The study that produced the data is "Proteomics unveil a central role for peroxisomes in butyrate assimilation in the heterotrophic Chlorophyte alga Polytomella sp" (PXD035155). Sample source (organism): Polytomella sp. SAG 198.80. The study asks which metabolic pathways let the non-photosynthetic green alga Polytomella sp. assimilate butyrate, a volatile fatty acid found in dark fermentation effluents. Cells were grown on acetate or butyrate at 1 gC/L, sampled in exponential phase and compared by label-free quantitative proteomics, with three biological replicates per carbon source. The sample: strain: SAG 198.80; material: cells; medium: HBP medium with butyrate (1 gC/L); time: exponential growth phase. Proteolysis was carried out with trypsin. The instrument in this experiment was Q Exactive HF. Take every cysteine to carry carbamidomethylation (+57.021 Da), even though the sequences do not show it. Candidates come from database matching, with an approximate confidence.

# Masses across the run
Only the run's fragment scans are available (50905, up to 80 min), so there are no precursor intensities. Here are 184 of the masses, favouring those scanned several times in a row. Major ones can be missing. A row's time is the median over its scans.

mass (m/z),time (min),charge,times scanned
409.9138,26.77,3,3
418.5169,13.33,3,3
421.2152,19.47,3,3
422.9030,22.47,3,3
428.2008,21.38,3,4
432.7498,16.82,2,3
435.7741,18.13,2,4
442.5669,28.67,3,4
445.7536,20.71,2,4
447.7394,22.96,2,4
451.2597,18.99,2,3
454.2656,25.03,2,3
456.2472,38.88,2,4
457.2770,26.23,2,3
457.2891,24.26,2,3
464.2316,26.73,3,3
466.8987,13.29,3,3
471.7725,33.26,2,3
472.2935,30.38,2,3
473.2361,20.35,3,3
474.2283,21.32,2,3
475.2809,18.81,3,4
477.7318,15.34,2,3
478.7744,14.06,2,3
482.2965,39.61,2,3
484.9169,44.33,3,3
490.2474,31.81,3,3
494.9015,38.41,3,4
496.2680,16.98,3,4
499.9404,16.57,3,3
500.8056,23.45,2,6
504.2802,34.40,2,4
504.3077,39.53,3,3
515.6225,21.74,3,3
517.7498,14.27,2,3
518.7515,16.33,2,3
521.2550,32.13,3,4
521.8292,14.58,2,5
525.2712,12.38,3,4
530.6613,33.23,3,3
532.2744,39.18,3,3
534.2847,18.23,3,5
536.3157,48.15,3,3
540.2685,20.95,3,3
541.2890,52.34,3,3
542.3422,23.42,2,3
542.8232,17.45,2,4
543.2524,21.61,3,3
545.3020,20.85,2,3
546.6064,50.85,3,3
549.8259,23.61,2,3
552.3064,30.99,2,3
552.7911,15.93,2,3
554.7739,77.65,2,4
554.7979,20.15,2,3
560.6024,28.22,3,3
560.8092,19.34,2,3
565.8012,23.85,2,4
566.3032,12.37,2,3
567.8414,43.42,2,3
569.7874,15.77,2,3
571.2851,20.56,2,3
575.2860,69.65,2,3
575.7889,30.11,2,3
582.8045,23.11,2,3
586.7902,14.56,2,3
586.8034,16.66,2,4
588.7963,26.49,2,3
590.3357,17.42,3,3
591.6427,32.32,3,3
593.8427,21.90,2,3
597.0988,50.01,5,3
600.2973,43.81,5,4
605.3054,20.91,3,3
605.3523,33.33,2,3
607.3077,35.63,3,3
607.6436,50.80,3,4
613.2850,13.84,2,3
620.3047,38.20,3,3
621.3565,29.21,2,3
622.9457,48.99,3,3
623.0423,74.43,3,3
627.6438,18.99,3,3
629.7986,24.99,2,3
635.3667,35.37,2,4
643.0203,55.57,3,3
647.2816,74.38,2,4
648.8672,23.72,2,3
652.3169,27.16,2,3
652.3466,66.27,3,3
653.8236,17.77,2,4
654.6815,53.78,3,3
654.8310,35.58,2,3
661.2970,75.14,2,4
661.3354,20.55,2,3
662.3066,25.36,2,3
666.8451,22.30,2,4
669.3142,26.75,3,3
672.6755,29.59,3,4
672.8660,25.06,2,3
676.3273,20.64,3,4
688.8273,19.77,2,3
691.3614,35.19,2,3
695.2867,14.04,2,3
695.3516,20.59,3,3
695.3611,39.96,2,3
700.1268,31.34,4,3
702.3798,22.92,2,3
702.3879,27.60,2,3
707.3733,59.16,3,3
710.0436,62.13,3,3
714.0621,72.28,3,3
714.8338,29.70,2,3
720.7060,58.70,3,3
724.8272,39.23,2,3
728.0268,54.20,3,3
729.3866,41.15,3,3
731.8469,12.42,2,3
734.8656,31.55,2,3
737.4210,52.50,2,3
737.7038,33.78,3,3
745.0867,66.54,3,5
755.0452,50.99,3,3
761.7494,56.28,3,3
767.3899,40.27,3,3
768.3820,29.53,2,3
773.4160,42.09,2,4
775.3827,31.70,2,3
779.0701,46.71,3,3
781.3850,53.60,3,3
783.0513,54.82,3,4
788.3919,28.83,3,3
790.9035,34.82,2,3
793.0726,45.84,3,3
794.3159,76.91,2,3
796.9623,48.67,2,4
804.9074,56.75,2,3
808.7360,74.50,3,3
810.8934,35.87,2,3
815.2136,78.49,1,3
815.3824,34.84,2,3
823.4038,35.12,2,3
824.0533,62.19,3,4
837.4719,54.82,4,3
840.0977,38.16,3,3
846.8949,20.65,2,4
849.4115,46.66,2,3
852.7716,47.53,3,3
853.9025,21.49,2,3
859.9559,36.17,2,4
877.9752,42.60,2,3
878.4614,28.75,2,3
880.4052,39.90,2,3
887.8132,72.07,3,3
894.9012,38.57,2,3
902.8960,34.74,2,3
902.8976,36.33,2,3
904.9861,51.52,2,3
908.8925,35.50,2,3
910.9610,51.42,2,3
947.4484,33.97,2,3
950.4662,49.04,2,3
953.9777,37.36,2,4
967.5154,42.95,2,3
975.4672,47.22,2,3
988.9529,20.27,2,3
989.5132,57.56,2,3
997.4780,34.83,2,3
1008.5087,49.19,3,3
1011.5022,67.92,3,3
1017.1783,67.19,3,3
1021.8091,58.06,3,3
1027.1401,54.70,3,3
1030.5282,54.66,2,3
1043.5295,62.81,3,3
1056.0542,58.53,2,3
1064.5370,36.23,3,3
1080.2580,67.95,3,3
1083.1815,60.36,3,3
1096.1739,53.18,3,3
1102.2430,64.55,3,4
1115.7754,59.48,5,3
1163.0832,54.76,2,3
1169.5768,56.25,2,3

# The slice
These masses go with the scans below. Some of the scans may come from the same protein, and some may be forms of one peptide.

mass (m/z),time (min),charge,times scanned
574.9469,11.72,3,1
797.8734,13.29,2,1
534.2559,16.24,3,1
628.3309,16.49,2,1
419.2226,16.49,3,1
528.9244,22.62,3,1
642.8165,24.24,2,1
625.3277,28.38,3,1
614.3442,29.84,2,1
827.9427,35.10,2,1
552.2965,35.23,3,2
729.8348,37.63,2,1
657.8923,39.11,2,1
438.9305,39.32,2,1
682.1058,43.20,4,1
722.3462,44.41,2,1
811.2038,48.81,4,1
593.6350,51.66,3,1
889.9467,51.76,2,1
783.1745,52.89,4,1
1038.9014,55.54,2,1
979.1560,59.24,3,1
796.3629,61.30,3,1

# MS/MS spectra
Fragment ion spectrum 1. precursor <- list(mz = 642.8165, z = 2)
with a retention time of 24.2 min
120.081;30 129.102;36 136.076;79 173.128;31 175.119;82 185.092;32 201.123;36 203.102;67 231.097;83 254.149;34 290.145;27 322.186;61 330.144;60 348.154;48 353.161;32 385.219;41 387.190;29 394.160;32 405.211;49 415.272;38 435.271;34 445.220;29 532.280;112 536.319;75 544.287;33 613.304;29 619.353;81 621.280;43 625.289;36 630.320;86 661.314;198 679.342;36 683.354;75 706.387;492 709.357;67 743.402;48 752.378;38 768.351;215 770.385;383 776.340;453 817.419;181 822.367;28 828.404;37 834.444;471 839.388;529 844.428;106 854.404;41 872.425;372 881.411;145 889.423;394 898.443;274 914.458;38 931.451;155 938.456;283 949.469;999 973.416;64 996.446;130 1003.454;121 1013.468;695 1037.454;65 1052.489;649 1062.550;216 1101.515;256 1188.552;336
Identified fragments:
y1 175.119
y2 322.186
y3 435.271
y4 536.319
y5 683.354
y6 770.385
y7 898.443
y8 1013.468
b4 387.190
y5-CH4SO 619.353
y6-CH4SO 706.387
y6-H2O 752.378
y7-CH4SO 834.444
y7-NH3 881.411
y8-CH4SO 949.469
y8-NH3 996.446
b3-H2O 254.149
Imm-F 120.081
Hits:
- ASLDQSM[+15.9949]TLFR - 0.99

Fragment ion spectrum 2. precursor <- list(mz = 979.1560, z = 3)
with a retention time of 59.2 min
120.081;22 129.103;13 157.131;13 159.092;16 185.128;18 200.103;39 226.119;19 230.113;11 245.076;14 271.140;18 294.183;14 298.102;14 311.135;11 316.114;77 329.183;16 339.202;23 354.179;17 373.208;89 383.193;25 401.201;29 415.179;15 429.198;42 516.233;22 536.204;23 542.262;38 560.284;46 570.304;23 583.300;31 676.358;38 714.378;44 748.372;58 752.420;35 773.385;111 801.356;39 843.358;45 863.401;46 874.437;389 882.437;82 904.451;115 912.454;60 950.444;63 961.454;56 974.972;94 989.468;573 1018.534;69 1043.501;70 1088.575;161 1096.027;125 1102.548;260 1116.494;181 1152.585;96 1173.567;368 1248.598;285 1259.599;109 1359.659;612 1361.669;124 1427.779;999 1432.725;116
Identified fragments:
y6 748.372
y7 863.401
y11 1248.598
y12 1361.669
y13 1432.725
y18 2+ 974.972
y20 2+ 1096.027
y21 2+ 1152.585
b2 185.128
y1-H2O 129.103
y9-H2O 1102.548
y10-H2O 1173.567
y14-H2O 2+ 773.385
a2 157.131
int. AEK 329.183
int. ELAD 429.198
Imm-F 120.081
Hits:
- ALFTQALELADQAMAIGAEKDQEESKK - 0.90

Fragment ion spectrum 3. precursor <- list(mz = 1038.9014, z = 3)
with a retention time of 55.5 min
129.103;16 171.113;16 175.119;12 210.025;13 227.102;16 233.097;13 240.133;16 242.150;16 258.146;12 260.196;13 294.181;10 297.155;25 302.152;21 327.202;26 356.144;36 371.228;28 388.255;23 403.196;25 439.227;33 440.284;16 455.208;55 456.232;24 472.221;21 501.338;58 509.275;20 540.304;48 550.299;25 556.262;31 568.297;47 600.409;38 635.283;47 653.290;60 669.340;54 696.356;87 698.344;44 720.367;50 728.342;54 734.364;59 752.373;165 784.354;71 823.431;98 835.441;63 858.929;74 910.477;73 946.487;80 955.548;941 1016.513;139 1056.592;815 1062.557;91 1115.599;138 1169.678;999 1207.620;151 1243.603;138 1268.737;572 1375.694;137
Identified fragments:
y2 260.196
y3 388.255
y4 501.338
y5 600.409
y8 955.548
y9 1056.592
y10 1169.678
y11 1268.737
b2 171.113
b3 302.152
b4 403.196
b6 653.290
b7 752.373
b11 1207.620
b13 1375.694
y1-H2O 129.103
y3-NH3 371.228
b5-H2O 472.221
b6-H2O 635.283
b7-H2O 734.364
int. PE 227.102
int. MT 233.097
int. EK-H2O 240.133
int. LQ 242.150
int. EK 258.146
int. PAQ 297.155
int. KPT 327.202
int. PEE 356.144
int. PAQAA 439.227
int. PEEVL 568.297
int. PEEVLQ 696.356
Hits:
- GIMTSYVEKPTPAQAASLVLTPEEVLQLK as its M+1 isotope - 0.98

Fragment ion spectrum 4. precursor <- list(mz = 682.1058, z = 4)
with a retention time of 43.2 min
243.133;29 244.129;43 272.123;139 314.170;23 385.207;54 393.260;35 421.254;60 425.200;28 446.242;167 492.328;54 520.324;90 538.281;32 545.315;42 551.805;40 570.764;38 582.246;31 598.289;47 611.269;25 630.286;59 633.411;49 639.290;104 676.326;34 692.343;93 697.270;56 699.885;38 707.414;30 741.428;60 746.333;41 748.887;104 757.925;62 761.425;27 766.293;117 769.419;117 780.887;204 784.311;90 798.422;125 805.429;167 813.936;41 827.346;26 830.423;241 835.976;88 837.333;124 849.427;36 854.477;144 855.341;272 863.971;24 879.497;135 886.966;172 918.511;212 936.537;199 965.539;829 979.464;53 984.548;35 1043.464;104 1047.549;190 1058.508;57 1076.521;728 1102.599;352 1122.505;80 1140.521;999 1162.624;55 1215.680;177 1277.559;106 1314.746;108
Identified fragments:
y7 769.419
y7 2+ 385.207
y9 965.539
y10 1102.599
y10 2+ 551.805
y11 1215.680
y12 1314.746
y13 2+ 707.414
y14 2+ 757.925
y16 2+ 835.976
y17 2+ 879.497
b5 582.246
b6 697.270
b7 784.311
b8 855.341
b7-H2O 766.293
b8-H2O 837.333
a8 827.346
int. SGV 244.129
Hits:
- HESEVDSALSGVTVVLHPVPLESAPR - 0.99

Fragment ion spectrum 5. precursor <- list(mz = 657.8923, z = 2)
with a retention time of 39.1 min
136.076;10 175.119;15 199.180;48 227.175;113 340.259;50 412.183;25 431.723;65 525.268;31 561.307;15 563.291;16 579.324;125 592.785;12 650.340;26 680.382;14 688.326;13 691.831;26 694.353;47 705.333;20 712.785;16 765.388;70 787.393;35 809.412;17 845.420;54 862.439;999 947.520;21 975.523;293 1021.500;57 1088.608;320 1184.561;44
Identified fragments:
y1 175.119
y4 579.324
y5 694.353
y6 765.388
y7 862.439
y7 2+ 431.723
y8 975.523
y9 1088.608
b2 227.175
b3 340.259
y7-NH3 845.420
a2 199.180
int. PADQ 412.183
int. PADQI 525.268
int. PADQIY 688.326
Imm-Y 136.076
Hits:
- ILILPADQIYR - 0.99

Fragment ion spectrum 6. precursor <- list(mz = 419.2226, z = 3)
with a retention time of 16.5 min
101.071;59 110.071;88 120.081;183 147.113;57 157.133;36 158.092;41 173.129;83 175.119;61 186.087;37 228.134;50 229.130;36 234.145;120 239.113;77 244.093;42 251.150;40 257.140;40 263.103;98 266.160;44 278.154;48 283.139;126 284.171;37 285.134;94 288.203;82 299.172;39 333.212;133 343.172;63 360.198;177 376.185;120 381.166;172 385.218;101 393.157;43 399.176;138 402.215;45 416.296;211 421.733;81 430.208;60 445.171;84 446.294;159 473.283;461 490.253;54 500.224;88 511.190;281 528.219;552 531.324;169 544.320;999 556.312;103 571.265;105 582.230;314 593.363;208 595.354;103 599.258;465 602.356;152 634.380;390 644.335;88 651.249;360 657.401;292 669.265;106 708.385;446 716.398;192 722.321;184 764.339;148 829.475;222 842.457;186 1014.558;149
Identified fragments:
y1 175.119
y3 360.198
y4 473.283
y5 544.320
y6 657.401
b2 285.134
b3 399.176
b4 528.219
b5 599.258
y1-NH3 158.092
y2-NH3 229.130
y3-NH3 343.172
b3-H2O 381.166
b4-NH3 511.190
b5-NH3 582.230
a2 257.140
a4 500.224
a5 571.265
int. NA 186.087
int. LN 228.134
int. NE 244.093
int. ALN 299.172
Imm-H 110.071
Imm-F 120.081
Hits:
- HFNEALALNAR - 0.99

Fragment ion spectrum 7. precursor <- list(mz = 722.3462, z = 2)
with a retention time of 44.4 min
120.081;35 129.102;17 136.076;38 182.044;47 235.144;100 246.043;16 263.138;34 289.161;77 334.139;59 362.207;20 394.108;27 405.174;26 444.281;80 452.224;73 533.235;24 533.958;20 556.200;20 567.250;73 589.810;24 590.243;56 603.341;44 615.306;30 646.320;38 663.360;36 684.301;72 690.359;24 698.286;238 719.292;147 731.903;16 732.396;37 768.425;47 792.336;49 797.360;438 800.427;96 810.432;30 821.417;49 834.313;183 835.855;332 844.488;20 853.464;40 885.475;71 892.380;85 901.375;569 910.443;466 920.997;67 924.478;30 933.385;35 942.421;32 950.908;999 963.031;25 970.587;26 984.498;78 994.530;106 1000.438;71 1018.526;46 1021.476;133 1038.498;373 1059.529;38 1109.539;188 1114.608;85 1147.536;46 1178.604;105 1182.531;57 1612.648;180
Identified fragments:
y2 289.161
y3 452.224
y4 567.250
y5 698.286
y6 797.360
y7 910.443
y8 1038.498
y9 1109.539
b3 334.139
b4 405.174
b5 533.235
b6 646.320
y8-NH3 1021.476
Imm-F 120.081
Imm-Y 136.076
Hits:
- ADFAQLVMDYNR as its M+1 isotope - 0.99

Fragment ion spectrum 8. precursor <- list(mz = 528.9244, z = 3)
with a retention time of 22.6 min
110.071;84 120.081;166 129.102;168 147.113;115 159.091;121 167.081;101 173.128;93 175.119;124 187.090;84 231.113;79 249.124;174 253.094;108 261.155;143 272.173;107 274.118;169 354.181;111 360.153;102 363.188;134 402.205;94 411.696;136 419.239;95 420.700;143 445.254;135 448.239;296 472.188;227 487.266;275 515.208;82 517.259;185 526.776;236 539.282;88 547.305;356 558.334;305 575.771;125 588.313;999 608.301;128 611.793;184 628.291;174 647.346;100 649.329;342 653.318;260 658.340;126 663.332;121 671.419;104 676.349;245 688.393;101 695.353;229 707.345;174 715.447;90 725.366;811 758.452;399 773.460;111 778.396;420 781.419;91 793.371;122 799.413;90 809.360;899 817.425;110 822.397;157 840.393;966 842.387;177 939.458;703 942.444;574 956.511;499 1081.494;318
Identified fragments:
y1 175.119
y2 272.173
y4 487.266
y5 588.313
y6 725.366
y6 2+ 363.188
y7 840.393
y7 2+ 420.700
y8 939.458
y9 2+ 526.776
y11 2+ 663.332
y6-H2O 2+ 354.181
y7-H2O 822.397
y7-H2O 2+ 411.696
b4-H2O 515.208
b5-H2O 628.291
b7-H2O 842.387
int. DH 253.094
int. SW 274.118
Imm-H 110.071
Imm-W 159.091
Hits:
- QMSWLVDHTTNPR - 0.99

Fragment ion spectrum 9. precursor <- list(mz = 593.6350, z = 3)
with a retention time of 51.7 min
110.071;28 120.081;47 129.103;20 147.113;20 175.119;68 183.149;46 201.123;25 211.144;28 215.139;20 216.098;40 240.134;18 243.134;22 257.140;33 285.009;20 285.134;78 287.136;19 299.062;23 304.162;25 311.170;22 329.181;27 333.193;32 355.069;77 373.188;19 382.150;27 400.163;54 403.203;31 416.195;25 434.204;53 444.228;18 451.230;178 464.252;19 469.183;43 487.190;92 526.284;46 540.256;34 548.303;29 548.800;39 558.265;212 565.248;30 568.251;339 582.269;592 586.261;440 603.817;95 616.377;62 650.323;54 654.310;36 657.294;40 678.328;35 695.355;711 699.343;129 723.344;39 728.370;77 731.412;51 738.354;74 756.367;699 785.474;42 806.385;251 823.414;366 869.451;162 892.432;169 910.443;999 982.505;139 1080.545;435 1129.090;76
Identified fragments:
y1 175.119
y2 304.162
y3 451.230
y4 582.269
y5 695.355
y6 823.414
y7 910.443
y9 1080.545
b2 285.134
b3 400.163
b4 487.190
b5 586.261
b6 699.343
b7 756.367
b8 869.451
y2-NH3 287.136
y3-NH3 434.204
y4-NH3 565.248
y5-NH3 678.328
y6-NH3 806.385
y6-H2O 2+ 403.203
y7-H2O 892.432
b3-H2O 382.150
b4-H2O 469.183
b5-H2O 568.251
b7-H2O 738.354
a2 257.140
a5 558.265
a7 728.370
int. LS 201.123
int. SQ 216.098
int. LSQ-H2O 311.170
int. LSQ 329.181
int. QLM 373.188
Imm-H 110.071
Imm-F 120.081
Hits:
- HFDSVIGLSQLMFER - 0.99

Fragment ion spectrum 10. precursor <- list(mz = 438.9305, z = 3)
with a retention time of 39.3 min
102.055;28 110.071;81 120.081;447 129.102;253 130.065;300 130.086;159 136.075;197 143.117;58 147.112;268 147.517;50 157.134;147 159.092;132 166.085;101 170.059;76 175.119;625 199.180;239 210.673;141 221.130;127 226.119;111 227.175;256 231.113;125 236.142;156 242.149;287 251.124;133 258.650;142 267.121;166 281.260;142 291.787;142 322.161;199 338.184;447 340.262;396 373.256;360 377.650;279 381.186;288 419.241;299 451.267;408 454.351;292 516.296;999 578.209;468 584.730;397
The same neutral mass as scan 5, at another charge and at about the same time. Shared peaks include that scan's b2, b3 and y1.
Identified fragments:
y1 175.119
y2 338.184
y3 451.267
b2 227.175
b3 340.262
a2 199.180
Imm-Y 136.075
Hits:
- ILILPADQIYR - 0.95

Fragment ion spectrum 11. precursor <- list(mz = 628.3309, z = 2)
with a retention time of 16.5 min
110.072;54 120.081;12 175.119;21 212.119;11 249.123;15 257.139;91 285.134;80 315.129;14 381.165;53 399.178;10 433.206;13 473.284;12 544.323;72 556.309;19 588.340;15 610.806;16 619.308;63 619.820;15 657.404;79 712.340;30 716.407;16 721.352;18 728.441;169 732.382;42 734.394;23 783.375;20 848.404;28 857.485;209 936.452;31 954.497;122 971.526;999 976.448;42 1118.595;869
The same neutral mass as scan 6, at another charge and at about the same time. Shared peaks include that scan's b2, b3, y1, y4, y5 and y6.
Identified fragments:
y1 175.119
y4 473.284
y5 544.323
y6 657.404
y7 728.441
y8 857.485
y9 971.526
y10 1118.595
b2 285.134
b3 399.178
b6 712.340
b7 783.375
y9-NH3 954.497
b3-H2O 381.165
a2 257.139
prec-NH3 2+ 619.820
int. NEA 315.129
Imm-H 110.072
Imm-F 120.081
Hits:
- HFNEALALNAR - 0.99

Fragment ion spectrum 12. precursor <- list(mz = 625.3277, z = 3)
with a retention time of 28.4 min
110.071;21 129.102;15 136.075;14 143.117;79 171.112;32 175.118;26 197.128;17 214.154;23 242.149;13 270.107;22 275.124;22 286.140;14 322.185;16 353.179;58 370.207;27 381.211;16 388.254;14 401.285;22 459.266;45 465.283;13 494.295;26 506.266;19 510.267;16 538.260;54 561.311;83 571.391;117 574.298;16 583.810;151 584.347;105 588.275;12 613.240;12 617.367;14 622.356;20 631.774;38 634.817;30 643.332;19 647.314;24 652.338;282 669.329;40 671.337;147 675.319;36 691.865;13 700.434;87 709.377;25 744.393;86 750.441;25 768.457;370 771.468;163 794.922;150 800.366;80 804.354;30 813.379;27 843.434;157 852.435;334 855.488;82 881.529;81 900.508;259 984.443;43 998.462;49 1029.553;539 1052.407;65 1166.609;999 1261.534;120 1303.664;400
Identified fragments:
y1 175.118
y3 401.285
y5 571.391
y6 700.434
y7 771.468
y8 900.508
y9 1029.553
y10 1166.609
y10 2+ 583.810
y11 1303.664
y11 2+ 652.338
y13 2+ 744.393
y14 2+ 794.922
y15 2+ 852.435
b2 171.112
b3 286.140
y11-H2O 2+ 643.332
y15-H2O 2+ 843.434
a2 143.117
int. HH 275.124
int. AIH 322.185
Imm-H 110.071
Hits:
- GLDTAIHHEEAEGLLLR - 0.99

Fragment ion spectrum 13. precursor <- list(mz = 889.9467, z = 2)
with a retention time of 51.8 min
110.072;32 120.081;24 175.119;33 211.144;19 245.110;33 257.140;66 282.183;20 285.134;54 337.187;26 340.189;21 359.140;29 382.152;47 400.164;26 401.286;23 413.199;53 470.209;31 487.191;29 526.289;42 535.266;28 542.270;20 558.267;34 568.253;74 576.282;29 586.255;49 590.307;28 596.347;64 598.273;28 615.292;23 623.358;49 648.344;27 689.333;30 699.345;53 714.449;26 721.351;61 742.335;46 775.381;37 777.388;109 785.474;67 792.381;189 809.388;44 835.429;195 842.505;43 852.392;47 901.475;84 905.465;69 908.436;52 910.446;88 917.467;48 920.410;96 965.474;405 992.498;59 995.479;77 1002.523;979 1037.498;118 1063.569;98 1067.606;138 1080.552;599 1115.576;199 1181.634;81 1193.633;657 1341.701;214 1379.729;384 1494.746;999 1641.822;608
Same neutral mass as scan 9, in a different charge state and at about the same time. Shared peaks include scan 9's b2, b3, b4, b5, b6, y1, y7 and y9.
Identified fragments:
y1 175.119
y7 910.446
y9 1080.552
y10 1193.633
y12 1379.729
y13 1494.746
y14 1641.822
b2 285.134
b3 400.164
b4 487.191
b5 586.255
b6 699.345
b3-H2O 382.152
b5-H2O 568.253
b11-H2O 2+ 590.307
a2 257.140
a5 558.267
Imm-H 110.072
Imm-F 120.081
Hits:
- HFDSVIGLSQLMFER - 0.99

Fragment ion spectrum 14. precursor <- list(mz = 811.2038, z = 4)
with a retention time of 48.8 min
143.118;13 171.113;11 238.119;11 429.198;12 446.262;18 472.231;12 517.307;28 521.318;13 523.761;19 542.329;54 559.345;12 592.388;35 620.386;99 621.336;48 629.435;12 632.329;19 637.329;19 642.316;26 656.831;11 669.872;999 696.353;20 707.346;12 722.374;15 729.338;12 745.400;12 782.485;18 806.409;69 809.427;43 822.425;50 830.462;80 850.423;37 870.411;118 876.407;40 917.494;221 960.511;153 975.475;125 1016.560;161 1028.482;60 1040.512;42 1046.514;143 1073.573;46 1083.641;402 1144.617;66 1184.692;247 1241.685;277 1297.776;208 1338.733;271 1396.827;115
Identified fragments:
y5 629.435
y9 1083.641
y9 2+ 542.329
y10 1184.692
y11 1297.776
y12 1396.827
b2 171.113
a2 143.118
int. PEEVLQ 696.353
Hits:
- GIMTSYVEKPTPAQAASLVLTPEEVLQLKK - 0.60
- none of these - 0.40

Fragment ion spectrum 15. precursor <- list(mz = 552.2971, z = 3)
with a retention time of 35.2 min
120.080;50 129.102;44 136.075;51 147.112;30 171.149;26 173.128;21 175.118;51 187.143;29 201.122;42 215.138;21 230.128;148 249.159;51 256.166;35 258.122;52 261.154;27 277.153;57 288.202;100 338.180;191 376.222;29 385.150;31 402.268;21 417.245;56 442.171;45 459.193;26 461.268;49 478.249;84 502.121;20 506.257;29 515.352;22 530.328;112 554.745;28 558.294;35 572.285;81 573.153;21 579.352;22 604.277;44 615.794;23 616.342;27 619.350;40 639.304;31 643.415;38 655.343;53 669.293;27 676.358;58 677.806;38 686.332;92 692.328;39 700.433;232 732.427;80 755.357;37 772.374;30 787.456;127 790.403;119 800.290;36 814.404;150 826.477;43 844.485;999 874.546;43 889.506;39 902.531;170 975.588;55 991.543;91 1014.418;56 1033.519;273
Identified fragments:
y1 147.112
y2 261.154
y4 461.268
y6 676.358
y7 790.403
b2 277.153
b3 376.222
y1-H2O 129.102
a2 249.159
Imm-F 120.080
Imm-Y 136.075
Hits:
- IYVLTQFNSQSLNK - 0.90

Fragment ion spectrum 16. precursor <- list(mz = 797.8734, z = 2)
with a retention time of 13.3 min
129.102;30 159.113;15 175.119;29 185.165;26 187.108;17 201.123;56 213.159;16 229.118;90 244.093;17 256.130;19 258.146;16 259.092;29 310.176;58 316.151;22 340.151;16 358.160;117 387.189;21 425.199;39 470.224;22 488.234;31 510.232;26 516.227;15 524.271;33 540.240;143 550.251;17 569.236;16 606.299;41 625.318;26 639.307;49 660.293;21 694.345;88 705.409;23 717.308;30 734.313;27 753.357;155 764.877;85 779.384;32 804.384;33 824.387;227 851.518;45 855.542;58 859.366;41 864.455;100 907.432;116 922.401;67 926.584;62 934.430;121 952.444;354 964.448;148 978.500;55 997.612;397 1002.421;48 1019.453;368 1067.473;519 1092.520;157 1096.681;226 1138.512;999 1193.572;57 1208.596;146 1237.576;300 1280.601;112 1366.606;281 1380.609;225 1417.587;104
Identified fragments:
y1 175.119
y4 540.240
y5 639.307
y6 753.357
y7 824.387
y8 952.444
y9 1067.473
y10 1138.512
y11 1237.576
b2 229.118
b3 358.160
y8-H2O 934.430
b3-H2O 340.151
a2 201.123
int. VS-CO 159.113
int. VS 187.108
int. DQ 244.093
int. EE 259.092
Hits:
- VEEVADQANVSYDR - 0.99

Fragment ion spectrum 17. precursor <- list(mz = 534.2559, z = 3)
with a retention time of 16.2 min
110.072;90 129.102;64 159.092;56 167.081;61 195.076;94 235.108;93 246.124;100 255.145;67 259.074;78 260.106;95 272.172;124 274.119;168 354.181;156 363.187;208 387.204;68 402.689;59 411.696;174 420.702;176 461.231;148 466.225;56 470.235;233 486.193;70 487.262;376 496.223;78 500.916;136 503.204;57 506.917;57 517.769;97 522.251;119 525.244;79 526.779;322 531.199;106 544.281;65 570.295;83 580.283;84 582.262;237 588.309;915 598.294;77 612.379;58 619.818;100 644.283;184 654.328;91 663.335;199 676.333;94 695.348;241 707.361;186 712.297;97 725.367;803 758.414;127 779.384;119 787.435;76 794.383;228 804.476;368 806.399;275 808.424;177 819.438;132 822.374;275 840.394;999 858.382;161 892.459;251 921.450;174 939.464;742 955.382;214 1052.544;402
Against scan 8, the neutral mass is about 15.99 Da heavier. The peaks in common include that scan's y5, y6, y6 2+, y7, y7 2+, y8, y9 2+ and y11 2+.
Identified fragments:
y2 272.172
y4 487.262
y5 588.309
y6 725.367
y6 2+ 363.187
y7 840.394
y7 2+ 420.702
y8 939.464
y8 2+ 470.235
y9 1052.544
y9 2+ 526.779
y10 2+ 619.818
y11 2+ 663.335
y2-NH3 255.145
y5-H2O 570.295
y6-H2O 707.361
y6-H2O 2+ 354.181
y7-H2O 2+ 411.696
y8-H2O 921.450
y8-H2O 2+ 461.231
y9-H2O 2+ 517.769
y11-H2O 2+ 654.328
b2-NH3 259.074
b4-H2O 531.199
b5-CH4SO 598.294
b5-H2O 644.283
b7-H2O 858.382
int. SW-CO 246.124
int. SW 274.119
int. SWL 387.204
Imm-H 110.072
Imm-W 159.092
Hits:
- QM[+15.9949]SWLVDHTTNPR - 0.99

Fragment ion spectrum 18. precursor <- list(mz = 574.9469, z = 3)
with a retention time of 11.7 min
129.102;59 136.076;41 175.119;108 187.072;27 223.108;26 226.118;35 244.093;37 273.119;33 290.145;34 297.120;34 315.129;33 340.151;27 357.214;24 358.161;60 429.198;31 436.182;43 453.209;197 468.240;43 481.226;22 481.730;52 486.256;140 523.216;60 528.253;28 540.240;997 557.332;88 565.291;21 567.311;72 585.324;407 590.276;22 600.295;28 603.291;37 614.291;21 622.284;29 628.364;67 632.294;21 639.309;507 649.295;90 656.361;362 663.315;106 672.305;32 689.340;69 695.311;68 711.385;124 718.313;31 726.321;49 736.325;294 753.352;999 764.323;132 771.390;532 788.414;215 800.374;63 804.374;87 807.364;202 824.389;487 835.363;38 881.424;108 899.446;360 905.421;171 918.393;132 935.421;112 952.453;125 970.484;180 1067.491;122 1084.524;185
Against scan 16, the neutral mass is about 128.09 Da heavier. Shared peaks include scan 16's y1, y4, y5, y6, y7 and y8. Moved by the same mass: scan 16's b2 to 357.214 (b3 here), b3 to 486.256 (b4 here).
Identified fragments:
y1 175.119
y2 290.145
y3 453.209
y4 540.240
y5 639.309
y6 753.352
y7 824.389
y8 952.453
b3 357.214
b4 486.256
b5 585.324
b6 656.361
b7 771.390
b8 899.446
b9 970.484
b10 1084.524
y2-NH3 273.119
y3-NH3 436.182
y4-NH3 523.216
y5-NH3 622.284
y6-NH3 736.325
y7-NH3 807.364
y8-NH3 935.421
b4-H2O 468.240
b5-H2O 567.311
a5 557.332
a6 628.364
int. AD 187.072
int. DQ 244.093
int. ADQ 315.129
int. VEE-H2O 340.151
int. VEE 358.161
int. EEVA 429.198
Imm-Y 136.076
Hits:
- KVEEVADQANVSYDR - 0.99

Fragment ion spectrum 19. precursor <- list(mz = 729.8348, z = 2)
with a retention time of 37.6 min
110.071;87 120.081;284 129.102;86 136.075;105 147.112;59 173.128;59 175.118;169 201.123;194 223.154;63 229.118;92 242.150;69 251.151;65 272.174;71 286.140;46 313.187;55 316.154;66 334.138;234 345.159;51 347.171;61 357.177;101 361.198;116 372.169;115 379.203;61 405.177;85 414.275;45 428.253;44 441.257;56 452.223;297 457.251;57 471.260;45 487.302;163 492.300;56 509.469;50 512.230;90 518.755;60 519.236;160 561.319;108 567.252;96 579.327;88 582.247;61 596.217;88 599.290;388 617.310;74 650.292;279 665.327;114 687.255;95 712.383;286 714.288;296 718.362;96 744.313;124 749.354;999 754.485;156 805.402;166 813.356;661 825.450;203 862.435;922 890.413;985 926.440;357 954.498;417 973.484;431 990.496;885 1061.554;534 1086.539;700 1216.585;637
Identified fragments:
y1 175.118
y3 452.223
y4 567.252
y5 714.288
y6 813.356
y7 926.440
b3 334.138
b4 405.177
y5-CH4SO 650.292
y6-CH4SO 749.354
y8-CH4SO 990.496
y8-NH3 2+ 519.236
int. AQL 313.187
int. FAQ 347.171
Imm-F 120.081
Imm-Y 136.075
Hits:
- ADFAQLVM[+15.9949]DYNR - 0.99

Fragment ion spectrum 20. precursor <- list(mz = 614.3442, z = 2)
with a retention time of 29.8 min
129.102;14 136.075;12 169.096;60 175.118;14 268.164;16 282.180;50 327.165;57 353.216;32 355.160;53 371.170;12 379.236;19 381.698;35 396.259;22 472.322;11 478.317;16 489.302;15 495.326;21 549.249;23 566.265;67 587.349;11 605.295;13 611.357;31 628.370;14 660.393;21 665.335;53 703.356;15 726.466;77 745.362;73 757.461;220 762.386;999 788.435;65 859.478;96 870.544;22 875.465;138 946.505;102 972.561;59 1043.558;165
Identified fragments:
y1 175.118
y5 566.265
y6 665.335
y7 762.386
y7 2+ 381.698
y8 875.465
y9 946.505
y10 1043.558
b3 282.180
b4 353.216
y7-NH3 745.362
int. PA 169.096
Imm-Y 136.075
Hits:
- ALPALPVGGNYR - 0.99

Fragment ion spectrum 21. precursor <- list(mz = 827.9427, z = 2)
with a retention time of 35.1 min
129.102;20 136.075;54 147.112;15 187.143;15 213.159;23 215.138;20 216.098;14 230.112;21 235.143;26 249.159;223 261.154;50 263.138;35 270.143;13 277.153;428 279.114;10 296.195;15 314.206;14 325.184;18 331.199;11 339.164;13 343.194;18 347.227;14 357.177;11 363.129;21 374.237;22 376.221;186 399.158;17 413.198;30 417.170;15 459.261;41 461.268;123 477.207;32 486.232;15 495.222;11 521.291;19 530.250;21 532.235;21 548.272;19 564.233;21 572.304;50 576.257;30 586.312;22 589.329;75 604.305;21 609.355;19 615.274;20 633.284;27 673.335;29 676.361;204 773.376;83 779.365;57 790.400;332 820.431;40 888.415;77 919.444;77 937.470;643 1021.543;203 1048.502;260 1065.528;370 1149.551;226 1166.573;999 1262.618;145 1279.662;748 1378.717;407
The same neutral mass as scan 15, in a different charge state and at about the same time. Shared peaks include scan 15's b2, b3, y1, y2, y4, y6 and y7.
Identified fragments:
y1 147.112
y2 261.154
y3 374.237
y4 461.268
y5 589.329
y6 676.361
y7 790.400
y8 937.470
y9 1065.528
y10 1166.573
y11 1279.662
y12 1378.717
b2 277.153
b3 376.221
y1-H2O 129.102
y5-NH3 572.304
y7-NH3 773.376
y9-NH3 1048.502
y10-NH3 1149.551
a2 249.159
int. LT-CO 187.143
int. VL 213.159
int. LT 215.138
int. SQ 216.098
int. TQ 230.112
int. YV-CO 235.143
int. YV 263.138
int. VLT-H2O 296.195
int. VLT 314.206
int. LTQ-H2O 325.184
int. LTQ 343.194
int. NSQS 417.170
int. QFNS 477.207
Imm-Y 136.075
Hits:
- IYVLTQFNSQSLNK - 0.99
Further peaks fit a co-eluting peptide: TPASFEPSIDYVVTK (2+), giving b3 270.143, y3 347.227, b4 357.177, y5 609.355, b6 633.284

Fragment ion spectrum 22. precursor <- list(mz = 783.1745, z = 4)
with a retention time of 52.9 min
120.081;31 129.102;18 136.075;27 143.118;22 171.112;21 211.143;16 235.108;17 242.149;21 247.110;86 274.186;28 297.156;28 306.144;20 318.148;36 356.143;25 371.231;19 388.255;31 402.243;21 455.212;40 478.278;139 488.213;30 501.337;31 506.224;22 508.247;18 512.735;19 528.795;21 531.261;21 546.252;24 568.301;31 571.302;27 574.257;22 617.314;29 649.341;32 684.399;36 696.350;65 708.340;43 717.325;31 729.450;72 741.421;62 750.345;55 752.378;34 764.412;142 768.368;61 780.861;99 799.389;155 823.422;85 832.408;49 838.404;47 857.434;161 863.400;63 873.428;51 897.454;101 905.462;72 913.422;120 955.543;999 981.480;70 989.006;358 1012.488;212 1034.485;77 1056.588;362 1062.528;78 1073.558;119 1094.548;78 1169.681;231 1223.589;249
Identified fragments:
y3 388.255
y4 501.337
y6 729.450
y8 955.543
y8 2+ 478.278
y9 1056.588
y9 2+ 528.795
y10 1169.681
b2 171.112
b3 318.148
b5 506.224
b7 768.368
b11 1223.589
b13 2+ 696.350
y1-H2O 129.102
y3-NH3 371.231
b5-H2O 488.213
b7-H2O 750.345
a2 143.118
int. LQ 242.149
int. PAQ 297.156
int. PEE 356.143
int. PEEV 455.212
int. PEEVL 568.301
Imm-Y 136.075
Hits:
- GIM[+15.9949]TSYVEKPTPAQAASLVLTPEEVLQLK - 0.90

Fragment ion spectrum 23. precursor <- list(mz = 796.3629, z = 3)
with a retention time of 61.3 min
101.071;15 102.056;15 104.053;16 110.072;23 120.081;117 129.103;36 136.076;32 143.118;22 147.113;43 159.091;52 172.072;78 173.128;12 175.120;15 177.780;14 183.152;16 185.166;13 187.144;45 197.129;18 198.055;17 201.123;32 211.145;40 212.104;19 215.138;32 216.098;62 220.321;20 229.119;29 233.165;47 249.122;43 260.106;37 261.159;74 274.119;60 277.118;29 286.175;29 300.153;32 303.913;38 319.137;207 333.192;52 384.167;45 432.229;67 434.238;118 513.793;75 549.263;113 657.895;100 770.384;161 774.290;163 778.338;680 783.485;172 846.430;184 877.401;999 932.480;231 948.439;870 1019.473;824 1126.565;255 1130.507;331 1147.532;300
Identified fragments:
y1 147.113
y2 333.192
y3 434.238
y4 549.263
y6 778.338
y7 877.401
y8 948.439
y9 1019.473
y10 1147.532
b2 172.072
b3 319.137
b4 432.229
y1-H2O 129.103
y10-NH3 1130.507
int. SQ 216.098
int. FL-CO 233.165
int. FE-CO 249.122
int. QM 260.106
int. FL 261.159
int. WS 274.119
int. FE 277.118
Imm-Q 101.071
Imm-E 102.056
Imm-M 104.053
Imm-F 120.081
Imm-W 159.091
Hits:
- GNFLFEWSQMQAAVNDDTWK - 0.99

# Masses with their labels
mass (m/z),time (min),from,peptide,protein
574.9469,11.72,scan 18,KVEEVADQANVSYDR,PB1 domain-containing protein (A0A7S0V5M7)
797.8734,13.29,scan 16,VEEVADQANVSYDR,PB1 domain-containing protein (A0A7S0V5M7)
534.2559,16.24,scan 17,QM[+15.9949]SWLVDHTTNPR,glucose-1-phosphate adenylyltransferase (A0A6U0V060)
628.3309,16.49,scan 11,HFNEALALNAR,PB1 domain-containing protein (A0A7S0V5M7)
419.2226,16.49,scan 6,HFNEALALNAR,PB1 domain-containing protein (A0A7S0V5M7)
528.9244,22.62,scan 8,QMSWLVDHTTNPR,glucose-1-phosphate adenylyltransferase (A0A6U0V060)
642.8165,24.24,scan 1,ASLDQSM[+15.9949]TLFR,PB1 domain-containing protein (A0A7S0V5M7)
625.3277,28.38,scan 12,GLDTAIHHEEAEGLLLR,PB1 domain-containing protein (A0A7S0V5M7)
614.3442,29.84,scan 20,ALPALPVGGNYR,glucose-1-phosphate adenylyltransferase (A0A6U0V060)
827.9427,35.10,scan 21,IYVLTQFNSQSLNK,glucose-1-phosphate adenylyltransferase (A0A6U0V060)
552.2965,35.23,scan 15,IYVLTQFNSQSLNK,glucose-1-phosphate adenylyltransferase (A0A6U0V060)
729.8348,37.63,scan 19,ADFAQLVM[+15.9949]DYNR,glucose-1-phosphate adenylyltransferase (A0A6U0V060)
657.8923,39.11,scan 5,ILILPADQIYR,glucose-1-phosphate adenylyltransferase (A0A6U0V060)
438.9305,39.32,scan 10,ILILPADQIYR,glucose-1-phosphate adenylyltransferase (A0A6U0V060)
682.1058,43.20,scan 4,HESEVDSALSGVTVVLHPVPLESAPR,glucose-1-phosphate adenylyltransferase (A0A6U0V060)
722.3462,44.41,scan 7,ADFAQLVMDYNR as its M+1 isotope,glucose-1-phosphate adenylyltransferase (A0A6U0V060)
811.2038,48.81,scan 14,GIMTSYVEKPTPAQAASLVLTPEEVLQLKK (uncertain),"glucose-1-phosphate adenylyltransferase (A0A6U0V060), if the peptide is right"
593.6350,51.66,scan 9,HFDSVIGLSQLMFER,PB1 domain-containing protein (A0A7S0V5M7)
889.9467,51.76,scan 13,HFDSVIGLSQLMFER,PB1 domain-containing protein (A0A7S0V5M7)
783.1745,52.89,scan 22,GIM[+15.9949]TSYVEKPTPAQAASLVLTPEEVLQLK,glucose-1-phosphate adenylyltransferase (A0A6U0V060)
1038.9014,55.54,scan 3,GIMTSYVEKPTPAQAASLVLTPEEVLQLK as its M+1 isotope,glucose-1-phosphate adenylyltransferase (A0A6U0V060)
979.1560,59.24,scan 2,ALFTQALELADQAMAIGAEKDQEESKK,PB1 domain-containing protein (A0A7S0V5M7)
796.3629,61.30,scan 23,GNFLFEWSQMQAAVNDDTWK,PB1 domain-containing protein (A0A7S0V5M7)

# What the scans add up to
- Scans 1, 2, 6, 9, 11, 12, 13, 16, 18 and 23: 8 peptides of PB1 domain-containing protein (PPAR00522_LOCUS13407, A0A7S0V5M7, Polytomella parva). These scans cover residues 350-366, 403-417, 421-446, 509-535 and 569-599 of its 686 residues.
- Scans 3, 4, 5, 7, 8, 10, 15, 17, 19, 20, 21 and 22: 7 peptides of glucose-1-phosphate adenylyltransferase (PPAR00522_LOCUS6179, A0A6U0V060, Polytomella parva). These scans cover residues 106-117, 134-147, 191-203, 210-258 and 268-296 of its 545 residues. Scan 14 may belong here too.